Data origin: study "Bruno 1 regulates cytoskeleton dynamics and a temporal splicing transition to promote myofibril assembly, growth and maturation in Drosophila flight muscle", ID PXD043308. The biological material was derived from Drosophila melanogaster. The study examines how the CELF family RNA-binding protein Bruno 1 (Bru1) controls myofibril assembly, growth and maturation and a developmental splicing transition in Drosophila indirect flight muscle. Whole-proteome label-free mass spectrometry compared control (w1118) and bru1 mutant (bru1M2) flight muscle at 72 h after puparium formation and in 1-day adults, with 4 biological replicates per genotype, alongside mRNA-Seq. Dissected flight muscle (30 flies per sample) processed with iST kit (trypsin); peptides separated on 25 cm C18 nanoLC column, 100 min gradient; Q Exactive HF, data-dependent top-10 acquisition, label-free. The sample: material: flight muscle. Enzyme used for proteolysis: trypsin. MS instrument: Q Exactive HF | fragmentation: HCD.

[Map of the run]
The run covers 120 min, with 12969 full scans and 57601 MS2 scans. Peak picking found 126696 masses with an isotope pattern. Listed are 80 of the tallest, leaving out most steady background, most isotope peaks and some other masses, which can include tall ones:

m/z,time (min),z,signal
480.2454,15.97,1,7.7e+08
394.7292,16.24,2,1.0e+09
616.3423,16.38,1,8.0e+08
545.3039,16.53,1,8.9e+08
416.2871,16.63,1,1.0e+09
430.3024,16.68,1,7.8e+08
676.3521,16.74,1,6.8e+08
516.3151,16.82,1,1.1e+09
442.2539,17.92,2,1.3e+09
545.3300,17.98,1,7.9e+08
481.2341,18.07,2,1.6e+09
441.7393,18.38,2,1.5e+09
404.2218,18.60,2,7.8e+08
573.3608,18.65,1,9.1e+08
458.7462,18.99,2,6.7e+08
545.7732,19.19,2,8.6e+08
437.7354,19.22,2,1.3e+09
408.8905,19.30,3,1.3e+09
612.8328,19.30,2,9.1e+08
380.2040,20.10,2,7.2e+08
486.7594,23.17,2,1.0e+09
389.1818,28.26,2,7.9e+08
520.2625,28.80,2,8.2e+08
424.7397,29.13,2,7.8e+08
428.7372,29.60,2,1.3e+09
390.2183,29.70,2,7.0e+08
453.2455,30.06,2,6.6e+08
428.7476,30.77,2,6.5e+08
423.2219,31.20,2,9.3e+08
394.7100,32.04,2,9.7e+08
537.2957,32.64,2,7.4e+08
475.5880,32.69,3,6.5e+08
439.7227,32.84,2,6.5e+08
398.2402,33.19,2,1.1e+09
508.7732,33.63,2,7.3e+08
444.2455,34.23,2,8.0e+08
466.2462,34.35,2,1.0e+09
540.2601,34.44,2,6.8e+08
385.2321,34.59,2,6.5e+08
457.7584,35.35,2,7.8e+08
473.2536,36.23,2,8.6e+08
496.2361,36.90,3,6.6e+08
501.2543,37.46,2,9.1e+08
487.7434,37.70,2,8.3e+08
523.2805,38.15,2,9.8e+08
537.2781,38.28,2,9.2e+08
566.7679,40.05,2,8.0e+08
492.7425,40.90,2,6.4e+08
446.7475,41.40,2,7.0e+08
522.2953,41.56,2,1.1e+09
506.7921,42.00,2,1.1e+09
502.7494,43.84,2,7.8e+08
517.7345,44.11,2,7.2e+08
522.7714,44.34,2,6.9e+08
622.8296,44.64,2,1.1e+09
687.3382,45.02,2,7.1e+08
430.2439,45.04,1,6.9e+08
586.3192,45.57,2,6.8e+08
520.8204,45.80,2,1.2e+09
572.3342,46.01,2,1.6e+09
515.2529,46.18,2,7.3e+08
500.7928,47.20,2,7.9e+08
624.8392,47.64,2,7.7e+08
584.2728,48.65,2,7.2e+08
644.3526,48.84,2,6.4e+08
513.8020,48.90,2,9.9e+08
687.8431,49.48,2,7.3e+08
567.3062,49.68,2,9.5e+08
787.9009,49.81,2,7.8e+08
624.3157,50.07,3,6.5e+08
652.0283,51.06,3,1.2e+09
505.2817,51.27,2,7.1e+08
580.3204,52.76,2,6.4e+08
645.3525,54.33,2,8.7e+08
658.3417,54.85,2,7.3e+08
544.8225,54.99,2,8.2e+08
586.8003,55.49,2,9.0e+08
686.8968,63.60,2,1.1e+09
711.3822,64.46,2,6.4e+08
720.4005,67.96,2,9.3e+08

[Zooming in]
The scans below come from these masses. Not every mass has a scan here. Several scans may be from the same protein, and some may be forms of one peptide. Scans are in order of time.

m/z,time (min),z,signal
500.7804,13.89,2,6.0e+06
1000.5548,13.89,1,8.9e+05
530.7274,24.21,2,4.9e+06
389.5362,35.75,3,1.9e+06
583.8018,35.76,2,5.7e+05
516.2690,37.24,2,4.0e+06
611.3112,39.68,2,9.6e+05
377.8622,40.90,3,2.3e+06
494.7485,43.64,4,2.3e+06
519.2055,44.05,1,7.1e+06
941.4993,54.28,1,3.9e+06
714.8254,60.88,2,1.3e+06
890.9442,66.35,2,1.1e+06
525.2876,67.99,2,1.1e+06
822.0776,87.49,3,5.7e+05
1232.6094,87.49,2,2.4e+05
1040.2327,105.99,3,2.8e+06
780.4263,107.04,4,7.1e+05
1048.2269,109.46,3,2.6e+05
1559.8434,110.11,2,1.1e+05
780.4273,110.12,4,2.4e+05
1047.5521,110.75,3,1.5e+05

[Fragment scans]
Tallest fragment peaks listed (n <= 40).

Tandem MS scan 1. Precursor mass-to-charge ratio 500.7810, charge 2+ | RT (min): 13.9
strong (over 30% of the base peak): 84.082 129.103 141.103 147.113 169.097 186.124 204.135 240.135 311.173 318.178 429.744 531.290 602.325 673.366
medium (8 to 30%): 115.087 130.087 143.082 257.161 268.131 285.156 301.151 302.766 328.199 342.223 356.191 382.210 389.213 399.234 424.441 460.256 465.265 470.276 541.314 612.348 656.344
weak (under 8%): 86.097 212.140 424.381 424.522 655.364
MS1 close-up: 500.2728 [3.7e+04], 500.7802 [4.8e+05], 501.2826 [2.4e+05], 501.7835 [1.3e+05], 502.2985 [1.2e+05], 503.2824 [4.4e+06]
Interpreted peaks: y2-H2O = 186.124, y8 = 673.366, y9^2 = 429.744, y1-H2O = 129.103, y7 = 602.325, imm. K-NH3 = 84.082, y2 = 204.135, y1 = 147.113, y3 = 318.178, b3-NH3 = 311.173, y6 = 531.290, a2 = 115.087, y5 = 460.256, b4 = 399.234, y10^2 = 465.265, b4-NH3 = 382.210, y3-NH3 = 301.151, y4 = 389.213, AAAA internal = 285.156, y1-NH3 = 130.087, b5 = 470.276, b2 = 143.082, b3 = 328.199, AK[Carbamidomethyl] internal = 257.161, b7 = 612.348, y8-NH3 = 656.344, b6 = 541.314
Candidates, best first: {"AAK[Carbamidomethyl]AAAAANGK": 0.90}
Source protein: ATP synthase subunit beta, mitochondrial (ATPsynbeta, Q05825)

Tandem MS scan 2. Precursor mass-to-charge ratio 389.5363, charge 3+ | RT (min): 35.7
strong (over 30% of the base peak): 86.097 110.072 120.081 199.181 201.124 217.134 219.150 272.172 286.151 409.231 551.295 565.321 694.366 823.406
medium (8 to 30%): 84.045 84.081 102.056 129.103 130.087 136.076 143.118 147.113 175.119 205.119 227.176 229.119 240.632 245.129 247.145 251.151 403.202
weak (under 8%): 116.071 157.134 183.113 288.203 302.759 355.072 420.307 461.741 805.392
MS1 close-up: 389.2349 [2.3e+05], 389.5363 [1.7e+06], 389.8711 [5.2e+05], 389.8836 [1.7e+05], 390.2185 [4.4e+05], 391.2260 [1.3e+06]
Interpreted peaks: imm. F = 120.081, y2 = 272.172, FV-CO internal = 219.150, imm. H = 110.072, a2 = 217.134, y7 = 823.406, y6 = 694.366, y5 = 565.321, y3 = 409.231, VE-CO internal = 201.124, y1 = 175.119, b2 = 245.129, VE internal = 229.119, y7-H2O^2 = 403.202, y3^2 = 205.119, FV internal = 247.145, imm. E = 102.056, imm. E-H2O = 84.045, y7-H2O = 805.392, y8^2 = 461.741
Candidates, best first: {"PFVEEGVHPR": 0.99}
Source protein: T-complex protein 1 subunit eta (CCT7, Q9VHL2)

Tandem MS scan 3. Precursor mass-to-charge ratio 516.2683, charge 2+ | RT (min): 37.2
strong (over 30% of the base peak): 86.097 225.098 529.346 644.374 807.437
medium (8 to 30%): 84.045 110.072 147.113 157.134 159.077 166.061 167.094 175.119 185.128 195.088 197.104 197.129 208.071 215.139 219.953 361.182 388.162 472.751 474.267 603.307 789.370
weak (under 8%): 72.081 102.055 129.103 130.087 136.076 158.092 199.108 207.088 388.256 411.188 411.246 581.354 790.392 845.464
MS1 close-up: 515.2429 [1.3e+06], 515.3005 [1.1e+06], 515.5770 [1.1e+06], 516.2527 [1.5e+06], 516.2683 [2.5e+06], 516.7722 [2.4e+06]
Interpreted peaks: b2 = 225.098, y7 = 807.437, imm. L/I = 86.097, y5 = 529.346, y6 = 644.374, y1 = 175.119, a2 = 197.104, AL-CO internal = 157.134, y8^2 = 472.751, imm. H = 110.072, AL internal = 185.128, b3 = 388.162, b2-H2O = 207.088, imm. Y = 136.076, y1-NH3 = 158.092
Candidates, best first: {"SHYDALGIR": 0.99}
Source protein: LD38634p (anon-WO0118547.426, Q9VHW5)

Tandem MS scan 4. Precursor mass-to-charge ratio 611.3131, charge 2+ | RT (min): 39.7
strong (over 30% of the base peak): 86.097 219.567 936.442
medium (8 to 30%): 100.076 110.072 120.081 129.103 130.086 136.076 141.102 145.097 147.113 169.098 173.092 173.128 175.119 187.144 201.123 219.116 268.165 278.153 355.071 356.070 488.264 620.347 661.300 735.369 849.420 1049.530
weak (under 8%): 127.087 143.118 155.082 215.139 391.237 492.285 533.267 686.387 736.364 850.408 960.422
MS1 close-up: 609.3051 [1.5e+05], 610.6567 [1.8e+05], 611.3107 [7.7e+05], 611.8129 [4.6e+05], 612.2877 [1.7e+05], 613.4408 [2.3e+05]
Interpreted peaks: imm. L/I = 86.097, y9 = 936.442, y1 = 147.113, b2 = 173.092, a2 = 145.097, y1-H2O = 129.103, y6 = 620.347, TI-CO internal = 187.144, b3-H2O = 268.165, IS internal = 201.123, y8 = 849.420, y7 = 735.369, y2 = 278.153, y1-NH3 = 130.086, IS-CO internal = 173.128, y10 = 1049.530, y4 = 492.285, TI internal = 215.139, b2-H2O = 155.082, y3 = 391.237
Candidates, best first: {"ATISNDGATIMK": 0.99}
Source protein: T-complex protein 1 subunit eta (CCT7, Q9VHL2)

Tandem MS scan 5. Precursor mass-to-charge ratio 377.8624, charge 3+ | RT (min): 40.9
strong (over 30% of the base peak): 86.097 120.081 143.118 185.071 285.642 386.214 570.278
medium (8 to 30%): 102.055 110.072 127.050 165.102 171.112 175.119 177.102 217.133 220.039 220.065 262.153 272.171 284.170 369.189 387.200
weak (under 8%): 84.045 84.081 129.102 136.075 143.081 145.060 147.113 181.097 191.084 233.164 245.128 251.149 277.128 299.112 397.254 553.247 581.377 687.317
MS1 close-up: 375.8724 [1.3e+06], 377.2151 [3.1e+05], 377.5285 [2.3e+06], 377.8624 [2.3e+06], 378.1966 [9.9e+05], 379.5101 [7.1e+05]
Interpreted peaks: imm. L/I = 86.097, y1 = 175.119, y3 = 387.200, imm. H = 110.072, y3-H2O = 369.189, y5 = 687.317, imm. Y = 136.075
Candidates, best first: {"LSMLYHPDR": 0.35}
Source protein: LD38634p (anon-WO0118547.426, Q9VHW5), if the peptide is right

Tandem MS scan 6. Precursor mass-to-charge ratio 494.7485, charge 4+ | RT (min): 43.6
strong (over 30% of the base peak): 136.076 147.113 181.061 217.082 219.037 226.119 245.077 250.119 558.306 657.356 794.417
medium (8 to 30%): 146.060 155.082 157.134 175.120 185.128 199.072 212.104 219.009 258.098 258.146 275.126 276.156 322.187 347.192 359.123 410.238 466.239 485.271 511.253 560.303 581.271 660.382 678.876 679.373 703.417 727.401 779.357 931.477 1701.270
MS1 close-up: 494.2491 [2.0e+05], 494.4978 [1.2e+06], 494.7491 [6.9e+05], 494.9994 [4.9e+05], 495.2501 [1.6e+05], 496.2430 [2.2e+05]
Interpreted peaks: none made
Candidates, best first: no reliable match
A peptide near this m/z would explain some peaks: DQNYPGAIAIHHPNVAEK/4 at m/z 494.25, with y1 = 147.113, y2 = 276.156, y3 = 347.192, y5 = 560.303, y6 = 657.356, y7 = 794.417, y8 = 931.477

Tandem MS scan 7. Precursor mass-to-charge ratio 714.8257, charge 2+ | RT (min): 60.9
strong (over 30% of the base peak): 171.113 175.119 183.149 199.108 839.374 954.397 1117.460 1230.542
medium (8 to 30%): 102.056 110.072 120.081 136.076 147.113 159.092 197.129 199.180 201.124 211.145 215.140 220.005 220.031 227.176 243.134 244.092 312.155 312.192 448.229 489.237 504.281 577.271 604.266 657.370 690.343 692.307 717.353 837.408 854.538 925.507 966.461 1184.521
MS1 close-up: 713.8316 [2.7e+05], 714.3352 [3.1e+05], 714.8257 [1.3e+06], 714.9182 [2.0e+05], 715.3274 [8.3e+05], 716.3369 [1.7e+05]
Interpreted peaks: y8 = 1117.460, y7 = 954.397, PI-CO internal = 183.149, a2 = 171.113, y6 = 839.374, y9 = 1230.542, y1 = 175.119, b2 = 199.108, y4 = 577.271, b3 = 312.192, PI internal = 211.145, imm. Y = 136.076, PIYD internal = 489.237, imm. W = 159.092, imm. E = 102.056, y5 = 692.307, y3 = 448.229, imm. F = 120.081
Candidates, best first: {"TPIYDFDEWSR": 0.99}
Source protein: LD38634p (anon-WO0118547.426, Q9VHW5)
Further peaks fit a co-eluting peptide: ELSMEFADITDR/2 at m/z 713.83, with b2 = 243.134, y4 = 504.281, y6 = 690.343, y7 = 837.408, y10 = 1184.521

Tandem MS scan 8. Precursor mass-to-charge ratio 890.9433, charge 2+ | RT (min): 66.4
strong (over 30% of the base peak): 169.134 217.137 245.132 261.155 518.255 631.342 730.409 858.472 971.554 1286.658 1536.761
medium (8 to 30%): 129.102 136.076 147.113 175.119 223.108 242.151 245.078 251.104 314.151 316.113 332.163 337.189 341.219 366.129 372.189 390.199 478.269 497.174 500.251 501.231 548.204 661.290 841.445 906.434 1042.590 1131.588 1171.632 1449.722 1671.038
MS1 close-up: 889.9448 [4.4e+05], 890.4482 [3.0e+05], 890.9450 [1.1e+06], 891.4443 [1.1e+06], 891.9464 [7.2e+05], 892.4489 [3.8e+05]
Interpreted peaks: a2 = 217.137, y5 = 631.342, y8 = 971.554, y13 = 1536.761, y6 = 730.409, b2 = 245.132, y11 = 1286.658, y2 = 261.155, y4 = 518.255, y7 = 858.472, imm. Y = 136.076, y9 = 1042.590, y1-H2O = 129.102, b3 = 332.163, y3-H2O = 372.189, y4-NH3 = 501.231, SY-CO internal = 223.108, y7-NH3 = 841.445, y12 = 1449.722, y10 = 1171.632, DEA internal = 316.113, SYD internal = 366.129, b3-H2O = 314.151, y3 = 390.199, y4-H2O = 500.251, y1 = 147.113, LQ internal = 242.151, SY internal = 251.104, DE internal = 245.078, MSYD internal = 497.174, LQV internal = 341.219
Candidates, best first: {"IMSYDEALQVLQENK": 0.99}
Source protein: asparagine--tRNA ligase (AsnRS-m, Q7JZR5)

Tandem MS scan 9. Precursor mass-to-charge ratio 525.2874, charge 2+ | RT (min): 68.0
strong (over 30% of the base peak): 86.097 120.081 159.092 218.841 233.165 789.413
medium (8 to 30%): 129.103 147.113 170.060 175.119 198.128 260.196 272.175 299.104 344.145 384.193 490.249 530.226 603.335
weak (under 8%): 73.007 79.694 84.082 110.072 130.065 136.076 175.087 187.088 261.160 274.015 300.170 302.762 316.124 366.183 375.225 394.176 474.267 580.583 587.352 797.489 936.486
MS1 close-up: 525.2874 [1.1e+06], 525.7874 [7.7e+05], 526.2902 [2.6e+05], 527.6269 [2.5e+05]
Interpreted peaks: imm. L/I = 86.097, imm. F = 120.081, a2 = 233.165, y6 = 789.413, imm. W = 159.092, y5 = 603.335, y2 = 260.196, y4 = 490.249, WI-CO internal = 272.175, y1 = 147.113, IDD internal = 344.145, WIDD internal = 530.226, y1-H2O = 129.103, imm. K-NH3 = 84.082, y3 = 375.225, b2 = 261.160, WI internal = 300.170, y7 = 936.486
Candidates, best first: {"LFWIDDLK": 0.99}
Source protein: Protein cueball (cue, Q95RU0)

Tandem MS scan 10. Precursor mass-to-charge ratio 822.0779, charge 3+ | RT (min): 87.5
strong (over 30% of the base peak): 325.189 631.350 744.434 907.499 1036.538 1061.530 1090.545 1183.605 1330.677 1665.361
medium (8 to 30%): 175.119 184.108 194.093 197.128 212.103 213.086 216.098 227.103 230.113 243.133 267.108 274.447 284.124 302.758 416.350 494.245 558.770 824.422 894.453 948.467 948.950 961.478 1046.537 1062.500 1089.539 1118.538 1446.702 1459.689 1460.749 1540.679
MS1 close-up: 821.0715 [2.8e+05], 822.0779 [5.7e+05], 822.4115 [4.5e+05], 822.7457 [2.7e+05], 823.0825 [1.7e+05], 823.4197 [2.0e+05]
Interpreted peaks: y6 = 631.350, y8 = 907.499, y7 = 744.434, y10 = 1183.605, y9 = 1036.538, y11 = 1330.677, b3-H2O = 325.189, b2-H2O = 212.103, b10-H2O^2 = 558.770, b2 = 230.113, PE internal = 227.103, EH internal = 267.108, y1 = 175.119, b13-NH3 = 1540.679, y16^2 = 948.467, IE internal = 243.133, b2-NH3 = 213.086, PEG internal = 284.124, b9-H2O^2 = 494.245
Candidates, best first: {"QTLPEGIEHEFFEYLGNLTAR": 0.99}
Source protein: Nicotinate phosphoribosyltransferase (Naprt, Q9VQX4)

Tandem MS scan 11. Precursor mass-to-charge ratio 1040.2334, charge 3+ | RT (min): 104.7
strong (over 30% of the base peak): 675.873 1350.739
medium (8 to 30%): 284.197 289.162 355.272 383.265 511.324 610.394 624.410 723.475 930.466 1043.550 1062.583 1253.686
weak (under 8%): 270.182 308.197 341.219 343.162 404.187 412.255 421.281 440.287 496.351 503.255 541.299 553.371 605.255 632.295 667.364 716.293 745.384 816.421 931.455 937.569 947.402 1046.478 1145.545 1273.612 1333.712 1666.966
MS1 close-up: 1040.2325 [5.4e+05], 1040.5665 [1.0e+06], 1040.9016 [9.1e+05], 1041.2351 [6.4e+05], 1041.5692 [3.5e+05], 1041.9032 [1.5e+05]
Interpreted peaks: y12 = 1350.739, y12^2 = 675.873, y2 = 289.162, b3 = 284.197, b4 = 383.265, y11 = 1253.686, b7 = 624.410, y8 = 930.466, y9 = 1043.550, b8 = 723.475, a4 = 355.272, y4 = 503.255, y3 = 404.187, y5 = 632.295, y7 = 816.421, y6 = 745.384, y12-NH3 = 1333.712, b5 = 496.351, b10 = 937.569, y12-NH3^2 = 667.364, LPPI internal = 421.281, DVQ internal = 343.162, LPP internal = 308.197, ILN internal = 341.219, ILNA internal = 412.255, b6 = 553.371, VAV internal = 270.182
Candidates, best first: {"IVAVIGAVVDVQFDDNLPPILNALEVDNR": 0.99}
Source protein: ATP synthase subunit beta, mitochondrial (ATPsynbeta, Q05825)

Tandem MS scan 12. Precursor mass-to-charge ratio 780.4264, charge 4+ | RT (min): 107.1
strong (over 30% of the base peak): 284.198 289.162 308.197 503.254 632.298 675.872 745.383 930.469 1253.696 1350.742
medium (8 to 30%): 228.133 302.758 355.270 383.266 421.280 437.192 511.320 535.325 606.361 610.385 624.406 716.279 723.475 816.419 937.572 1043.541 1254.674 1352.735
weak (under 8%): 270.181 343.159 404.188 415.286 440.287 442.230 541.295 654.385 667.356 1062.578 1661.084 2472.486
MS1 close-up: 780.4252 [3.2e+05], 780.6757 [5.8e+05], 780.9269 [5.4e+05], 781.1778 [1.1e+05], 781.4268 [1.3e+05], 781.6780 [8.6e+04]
Same neutral mass as scan 11, in a different charge state, but 2 min later. Shared peaks include scan 11's y5, y6, y7, y8, y9, y11, y12 and y12^2.
Interpreted peaks: y12^2 = 675.872, y12 = 1350.742, y2 = 289.162, y5 = 632.298, b3 = 284.198, y6 = 745.383, y8 = 930.469, y11 = 1253.696, LPP internal = 308.197, y4 = 503.254, b4 = 383.266, b7 = 624.406, y7 = 816.419, y9 = 1043.541, PPILNA internal = 606.361, b8 = 723.475, VQ internal = 228.133, LPPI internal = 421.280, a4 = 355.270, b10 = 937.572, PPILN internal = 535.325, VDVQ internal = 442.230, y3 = 404.188, VAV internal = 270.181, y12-NH3^2 = 667.356, DVQ internal = 343.159
Candidates, best first: {"IVAVIGAVVDVQFDDNLPPILNALEVDNR": 0.99}
Source protein: ATP synthase subunit beta, mitochondrial (ATPsynbeta, Q05825)

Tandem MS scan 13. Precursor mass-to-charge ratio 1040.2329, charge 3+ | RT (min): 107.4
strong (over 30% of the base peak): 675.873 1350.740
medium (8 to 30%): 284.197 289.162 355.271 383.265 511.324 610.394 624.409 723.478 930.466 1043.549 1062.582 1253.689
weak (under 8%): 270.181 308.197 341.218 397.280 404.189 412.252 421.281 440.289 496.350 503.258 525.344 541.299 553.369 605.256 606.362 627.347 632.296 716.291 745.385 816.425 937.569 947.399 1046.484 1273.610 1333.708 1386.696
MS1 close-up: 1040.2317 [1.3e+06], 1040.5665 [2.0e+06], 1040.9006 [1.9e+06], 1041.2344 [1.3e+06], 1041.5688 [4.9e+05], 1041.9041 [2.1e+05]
The same neutral mass as scan 12, at another charge and at about the same time. Shared peaks include scan 12's y5, y6, y7, y8, y9, y11, y12 and y12^2.
Interpreted peaks: y12 = 1350.740, y12^2 = 675.873, y2 = 289.162, b3 = 284.197, y11 = 1253.689, b4 = 383.265, y9 = 1043.549, y8 = 930.466, b8 = 723.478, b7 = 624.409, a4 = 355.271, y4 = 503.258, y5 = 632.296, y3 = 404.189, y7 = 816.425, y12-NH3 = 1333.708, LPP internal = 308.197, y6 = 745.385, LPPI internal = 421.281, b10 = 937.569, y11^2 = 627.347, b5 = 496.350, ILN internal = 341.218, b6 = 553.369, PPILNA internal = 606.362, VAV internal = 270.181
Candidates, best first: {"IVAVIGAVVDVQFDDNLPPILNALEVDNR": 0.99}
Source protein: ATP synthase subunit beta, mitochondrial (ATPsynbeta, Q05825)

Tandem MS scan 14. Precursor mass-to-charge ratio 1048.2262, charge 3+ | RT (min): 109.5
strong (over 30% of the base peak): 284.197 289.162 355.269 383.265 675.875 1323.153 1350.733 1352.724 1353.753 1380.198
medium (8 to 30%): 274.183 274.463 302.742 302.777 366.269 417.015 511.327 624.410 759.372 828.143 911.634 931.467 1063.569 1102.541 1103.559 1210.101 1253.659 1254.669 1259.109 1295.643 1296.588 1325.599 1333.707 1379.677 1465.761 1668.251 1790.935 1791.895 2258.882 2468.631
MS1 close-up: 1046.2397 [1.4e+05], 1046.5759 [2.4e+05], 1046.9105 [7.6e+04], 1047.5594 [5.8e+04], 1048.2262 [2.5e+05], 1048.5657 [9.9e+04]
Interpreted peaks: b3 = 284.197, y2 = 289.162, y12^2 = 675.875, y12 = 1350.733, b4 = 383.265, a4 = 355.269, y27^2 = 1465.761, y23^2 = 1295.643, b7 = 624.410, y12-NH3 = 1333.707
Candidates, best first: {"IVAVIGAVVDVQFDDNLPPILNALEVDNR with an aluminium ion in place of three protons (+23.958 Da); the site is not settled": 0.40}
Source protein: ATP synthase subunit beta, mitochondrial (ATPsynbeta, Q05825), if the peptide is right

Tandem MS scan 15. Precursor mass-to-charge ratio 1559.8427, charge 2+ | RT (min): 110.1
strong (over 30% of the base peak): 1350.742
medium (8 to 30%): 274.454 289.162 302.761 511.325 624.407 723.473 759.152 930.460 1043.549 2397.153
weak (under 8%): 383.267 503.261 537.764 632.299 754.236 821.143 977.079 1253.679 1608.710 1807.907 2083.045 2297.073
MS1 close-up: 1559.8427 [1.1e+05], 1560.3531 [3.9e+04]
Same neutral mass as scan 12, at another charge, but 3 min later. The peaks in common include scan 12's b8, y2, y4, y5, y8, y9, y11 and y12.
Interpreted peaks: y12 = 1350.742, y2 = 289.162, b8 = 723.473, b7 = 624.407, y8 = 930.460, y9 = 1043.549, y18 = 2083.045, y11 = 1253.679, y16 = 1807.907, b4 = 383.267, y5 = 632.299, y4 = 503.261
Candidates, best first: {"IVAVIGAVVDVQFDDNLPPILNALEVDNR": 0.90}
Source protein: ATP synthase subunit beta, mitochondrial (ATPsynbeta, Q05825)

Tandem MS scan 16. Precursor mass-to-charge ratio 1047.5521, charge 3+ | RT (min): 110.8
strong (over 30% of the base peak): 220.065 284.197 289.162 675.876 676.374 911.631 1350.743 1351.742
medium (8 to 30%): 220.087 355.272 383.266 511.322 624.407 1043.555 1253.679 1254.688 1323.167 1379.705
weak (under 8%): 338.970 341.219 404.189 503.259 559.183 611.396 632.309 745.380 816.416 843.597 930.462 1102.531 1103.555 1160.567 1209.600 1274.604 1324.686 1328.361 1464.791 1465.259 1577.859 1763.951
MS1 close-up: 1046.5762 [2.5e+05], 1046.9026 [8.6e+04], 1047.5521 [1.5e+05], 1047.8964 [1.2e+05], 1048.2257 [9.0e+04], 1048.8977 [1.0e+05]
Compared with scan 11, this peptide measures about 21.96 Da heavier. Recurring here: scan 11's y5, y6, y7, y8, y9, y11, y12 and y12^2.
Interpreted peaks: y12 M+1 = 1351.742, y12^2 M+1 = 676.374, y12 = 1350.743, y12^2 = 675.876, y2 = 289.162, b3 = 284.197, b4 = 383.266, y24^2 = 1323.167, y25^2 = 1379.705, a4 = 355.272, y11 = 1253.679, b7 = 624.407, y9 = 1043.555, y6 = 745.380, y8 = 930.462, y7 = 816.416, y4 = 503.259, y5 = 632.309, y14 = 1577.859, ILN internal = 341.219, y3 = 404.189, y21^2 = 1209.600, y19^2 = 1102.531
Candidates, best first: {"IVAVIGAVVDVQFDDNLPPILNALEVDNR + a sodium ion in place of a proton (+21.982 Da) (site open)": 0.90}
Source protein: ATP synthase subunit beta, mitochondrial (ATPsynbeta, Q05825)

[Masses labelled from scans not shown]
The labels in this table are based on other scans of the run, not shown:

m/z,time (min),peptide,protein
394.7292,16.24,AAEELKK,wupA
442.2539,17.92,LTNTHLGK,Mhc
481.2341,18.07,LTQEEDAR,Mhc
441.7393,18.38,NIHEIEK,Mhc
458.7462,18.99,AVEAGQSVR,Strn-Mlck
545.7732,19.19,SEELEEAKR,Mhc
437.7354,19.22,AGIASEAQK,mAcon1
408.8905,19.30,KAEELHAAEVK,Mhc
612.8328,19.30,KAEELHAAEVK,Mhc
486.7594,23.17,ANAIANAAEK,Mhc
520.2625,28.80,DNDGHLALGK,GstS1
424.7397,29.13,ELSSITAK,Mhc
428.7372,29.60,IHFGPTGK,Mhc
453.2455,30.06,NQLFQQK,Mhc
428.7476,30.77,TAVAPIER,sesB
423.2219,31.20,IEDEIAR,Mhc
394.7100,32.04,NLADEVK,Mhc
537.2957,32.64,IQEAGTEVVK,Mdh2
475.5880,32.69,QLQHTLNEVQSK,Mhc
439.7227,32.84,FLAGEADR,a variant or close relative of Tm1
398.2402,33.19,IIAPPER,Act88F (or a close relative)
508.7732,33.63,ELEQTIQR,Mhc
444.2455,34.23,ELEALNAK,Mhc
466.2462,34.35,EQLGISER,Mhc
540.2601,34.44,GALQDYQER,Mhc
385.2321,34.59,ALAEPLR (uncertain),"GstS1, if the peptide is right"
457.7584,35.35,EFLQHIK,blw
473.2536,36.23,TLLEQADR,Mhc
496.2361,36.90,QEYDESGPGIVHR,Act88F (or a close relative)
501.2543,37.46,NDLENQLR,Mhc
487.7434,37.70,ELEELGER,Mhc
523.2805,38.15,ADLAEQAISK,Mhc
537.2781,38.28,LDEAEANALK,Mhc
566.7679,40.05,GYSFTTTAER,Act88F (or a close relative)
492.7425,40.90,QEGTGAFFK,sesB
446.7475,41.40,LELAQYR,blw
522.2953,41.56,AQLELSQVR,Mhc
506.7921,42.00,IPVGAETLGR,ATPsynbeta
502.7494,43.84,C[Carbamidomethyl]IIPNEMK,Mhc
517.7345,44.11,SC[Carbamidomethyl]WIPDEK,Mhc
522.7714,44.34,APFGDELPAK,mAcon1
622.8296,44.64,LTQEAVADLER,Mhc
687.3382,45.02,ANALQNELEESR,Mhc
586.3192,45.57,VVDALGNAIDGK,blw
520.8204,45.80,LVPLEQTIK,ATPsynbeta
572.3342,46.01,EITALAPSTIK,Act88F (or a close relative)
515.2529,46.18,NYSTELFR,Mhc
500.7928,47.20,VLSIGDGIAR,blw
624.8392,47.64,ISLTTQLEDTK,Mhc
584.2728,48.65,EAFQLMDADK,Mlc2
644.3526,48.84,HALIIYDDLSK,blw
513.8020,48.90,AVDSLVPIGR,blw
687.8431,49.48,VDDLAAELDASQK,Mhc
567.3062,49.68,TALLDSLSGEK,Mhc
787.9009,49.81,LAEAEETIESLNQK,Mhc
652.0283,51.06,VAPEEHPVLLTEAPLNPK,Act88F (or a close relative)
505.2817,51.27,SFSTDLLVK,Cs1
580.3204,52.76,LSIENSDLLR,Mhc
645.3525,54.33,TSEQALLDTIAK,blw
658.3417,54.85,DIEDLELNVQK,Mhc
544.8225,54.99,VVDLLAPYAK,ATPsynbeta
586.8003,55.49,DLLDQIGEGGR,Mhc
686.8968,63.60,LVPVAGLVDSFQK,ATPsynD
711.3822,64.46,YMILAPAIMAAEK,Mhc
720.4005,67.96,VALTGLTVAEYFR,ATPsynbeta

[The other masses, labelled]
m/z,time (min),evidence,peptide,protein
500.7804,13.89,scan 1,AAK[Carbamidomethyl]AAAAANGK,ATPsynbeta
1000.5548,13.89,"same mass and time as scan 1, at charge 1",AAK[Carbamidomethyl]AAAAANGK,ATPsynbeta
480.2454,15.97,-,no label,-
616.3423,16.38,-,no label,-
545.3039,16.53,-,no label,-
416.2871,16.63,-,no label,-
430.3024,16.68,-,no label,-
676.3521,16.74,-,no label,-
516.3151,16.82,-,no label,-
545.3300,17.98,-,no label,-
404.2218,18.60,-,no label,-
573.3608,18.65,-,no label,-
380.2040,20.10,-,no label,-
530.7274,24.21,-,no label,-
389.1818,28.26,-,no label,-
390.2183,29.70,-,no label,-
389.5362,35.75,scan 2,PFVEEGVHPR,CCT7
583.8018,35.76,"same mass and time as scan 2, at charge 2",PFVEEGVHPR,CCT7
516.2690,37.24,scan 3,SHYDALGIR,LD38634p (Q9VHW5)
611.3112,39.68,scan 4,ATISNDGATIMK,CCT7
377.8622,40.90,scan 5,LSMLYHPDR (only a guess),"LD38634p (Q9VHW5), if the peptide is right"
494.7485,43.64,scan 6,no label,-
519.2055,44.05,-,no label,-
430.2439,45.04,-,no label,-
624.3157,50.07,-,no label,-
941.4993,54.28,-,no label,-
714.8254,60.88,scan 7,TPIYDFDEWSR,LD38634p (Q9VHW5)
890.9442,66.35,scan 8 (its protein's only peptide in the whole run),IMSYDEALQVLQENK,AsnRS-m (rests on one peptide)
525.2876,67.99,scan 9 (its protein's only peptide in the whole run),LFWIDDLK,cue (rests on one peptide)
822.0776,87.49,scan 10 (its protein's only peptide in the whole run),QTLPEGIEHEFFEYLGNLTAR,Naprt (rests on one peptide)
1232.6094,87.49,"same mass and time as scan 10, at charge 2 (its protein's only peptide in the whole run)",QTLPEGIEHEFFEYLGNLTAR,Naprt (rests on one peptide)
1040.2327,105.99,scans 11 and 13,IVAVIGAVVDVQFDDNLPPILNALEVDNR,ATPsynbeta
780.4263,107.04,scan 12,IVAVIGAVVDVQFDDNLPPILNALEVDNR,ATPsynbeta
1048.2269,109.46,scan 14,IVAVIGAVVDVQFDDNLPPILNALEVDNR with an aluminium ion in place of three protons (+23.958 Da) (unlocalised) (only a guess),"ATPsynbeta, if the peptide is right"
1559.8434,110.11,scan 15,IVAVIGAVVDVQFDDNLPPILNALEVDNR,ATPsynbeta
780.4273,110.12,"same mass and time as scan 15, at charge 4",IVAVIGAVVDVQFDDNLPPILNALEVDNR,ATPsynbeta
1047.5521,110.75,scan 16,IVAVIGAVVDVQFDDNLPPILNALEVDNR + a sodium ion in place of a proton (+21.982 Da) (site open),ATPsynbeta

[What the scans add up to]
- Scans 1, 11, 12, 13, 15 and 16: 2 peptides of ATP synthase subunit beta, mitochondrial (ATPsynbeta, Q05825). These scans cover residues 29-68 of its 505 residues. Scan 14 may belong here too.
- Scans 2 and 4: 2 peptides of T-complex protein 1 subunit eta (CCT7, Q9VHL2). These scans cover residues 55-66 and 109-118 of its 544 residues.
- Scans 3 and 7: 2 peptides of LD38634p (anon-WO0118547.426, Q9VHW5). These scans cover residues 27-35 and 137-147 of its 231 residues. Scan 5 may belong here too.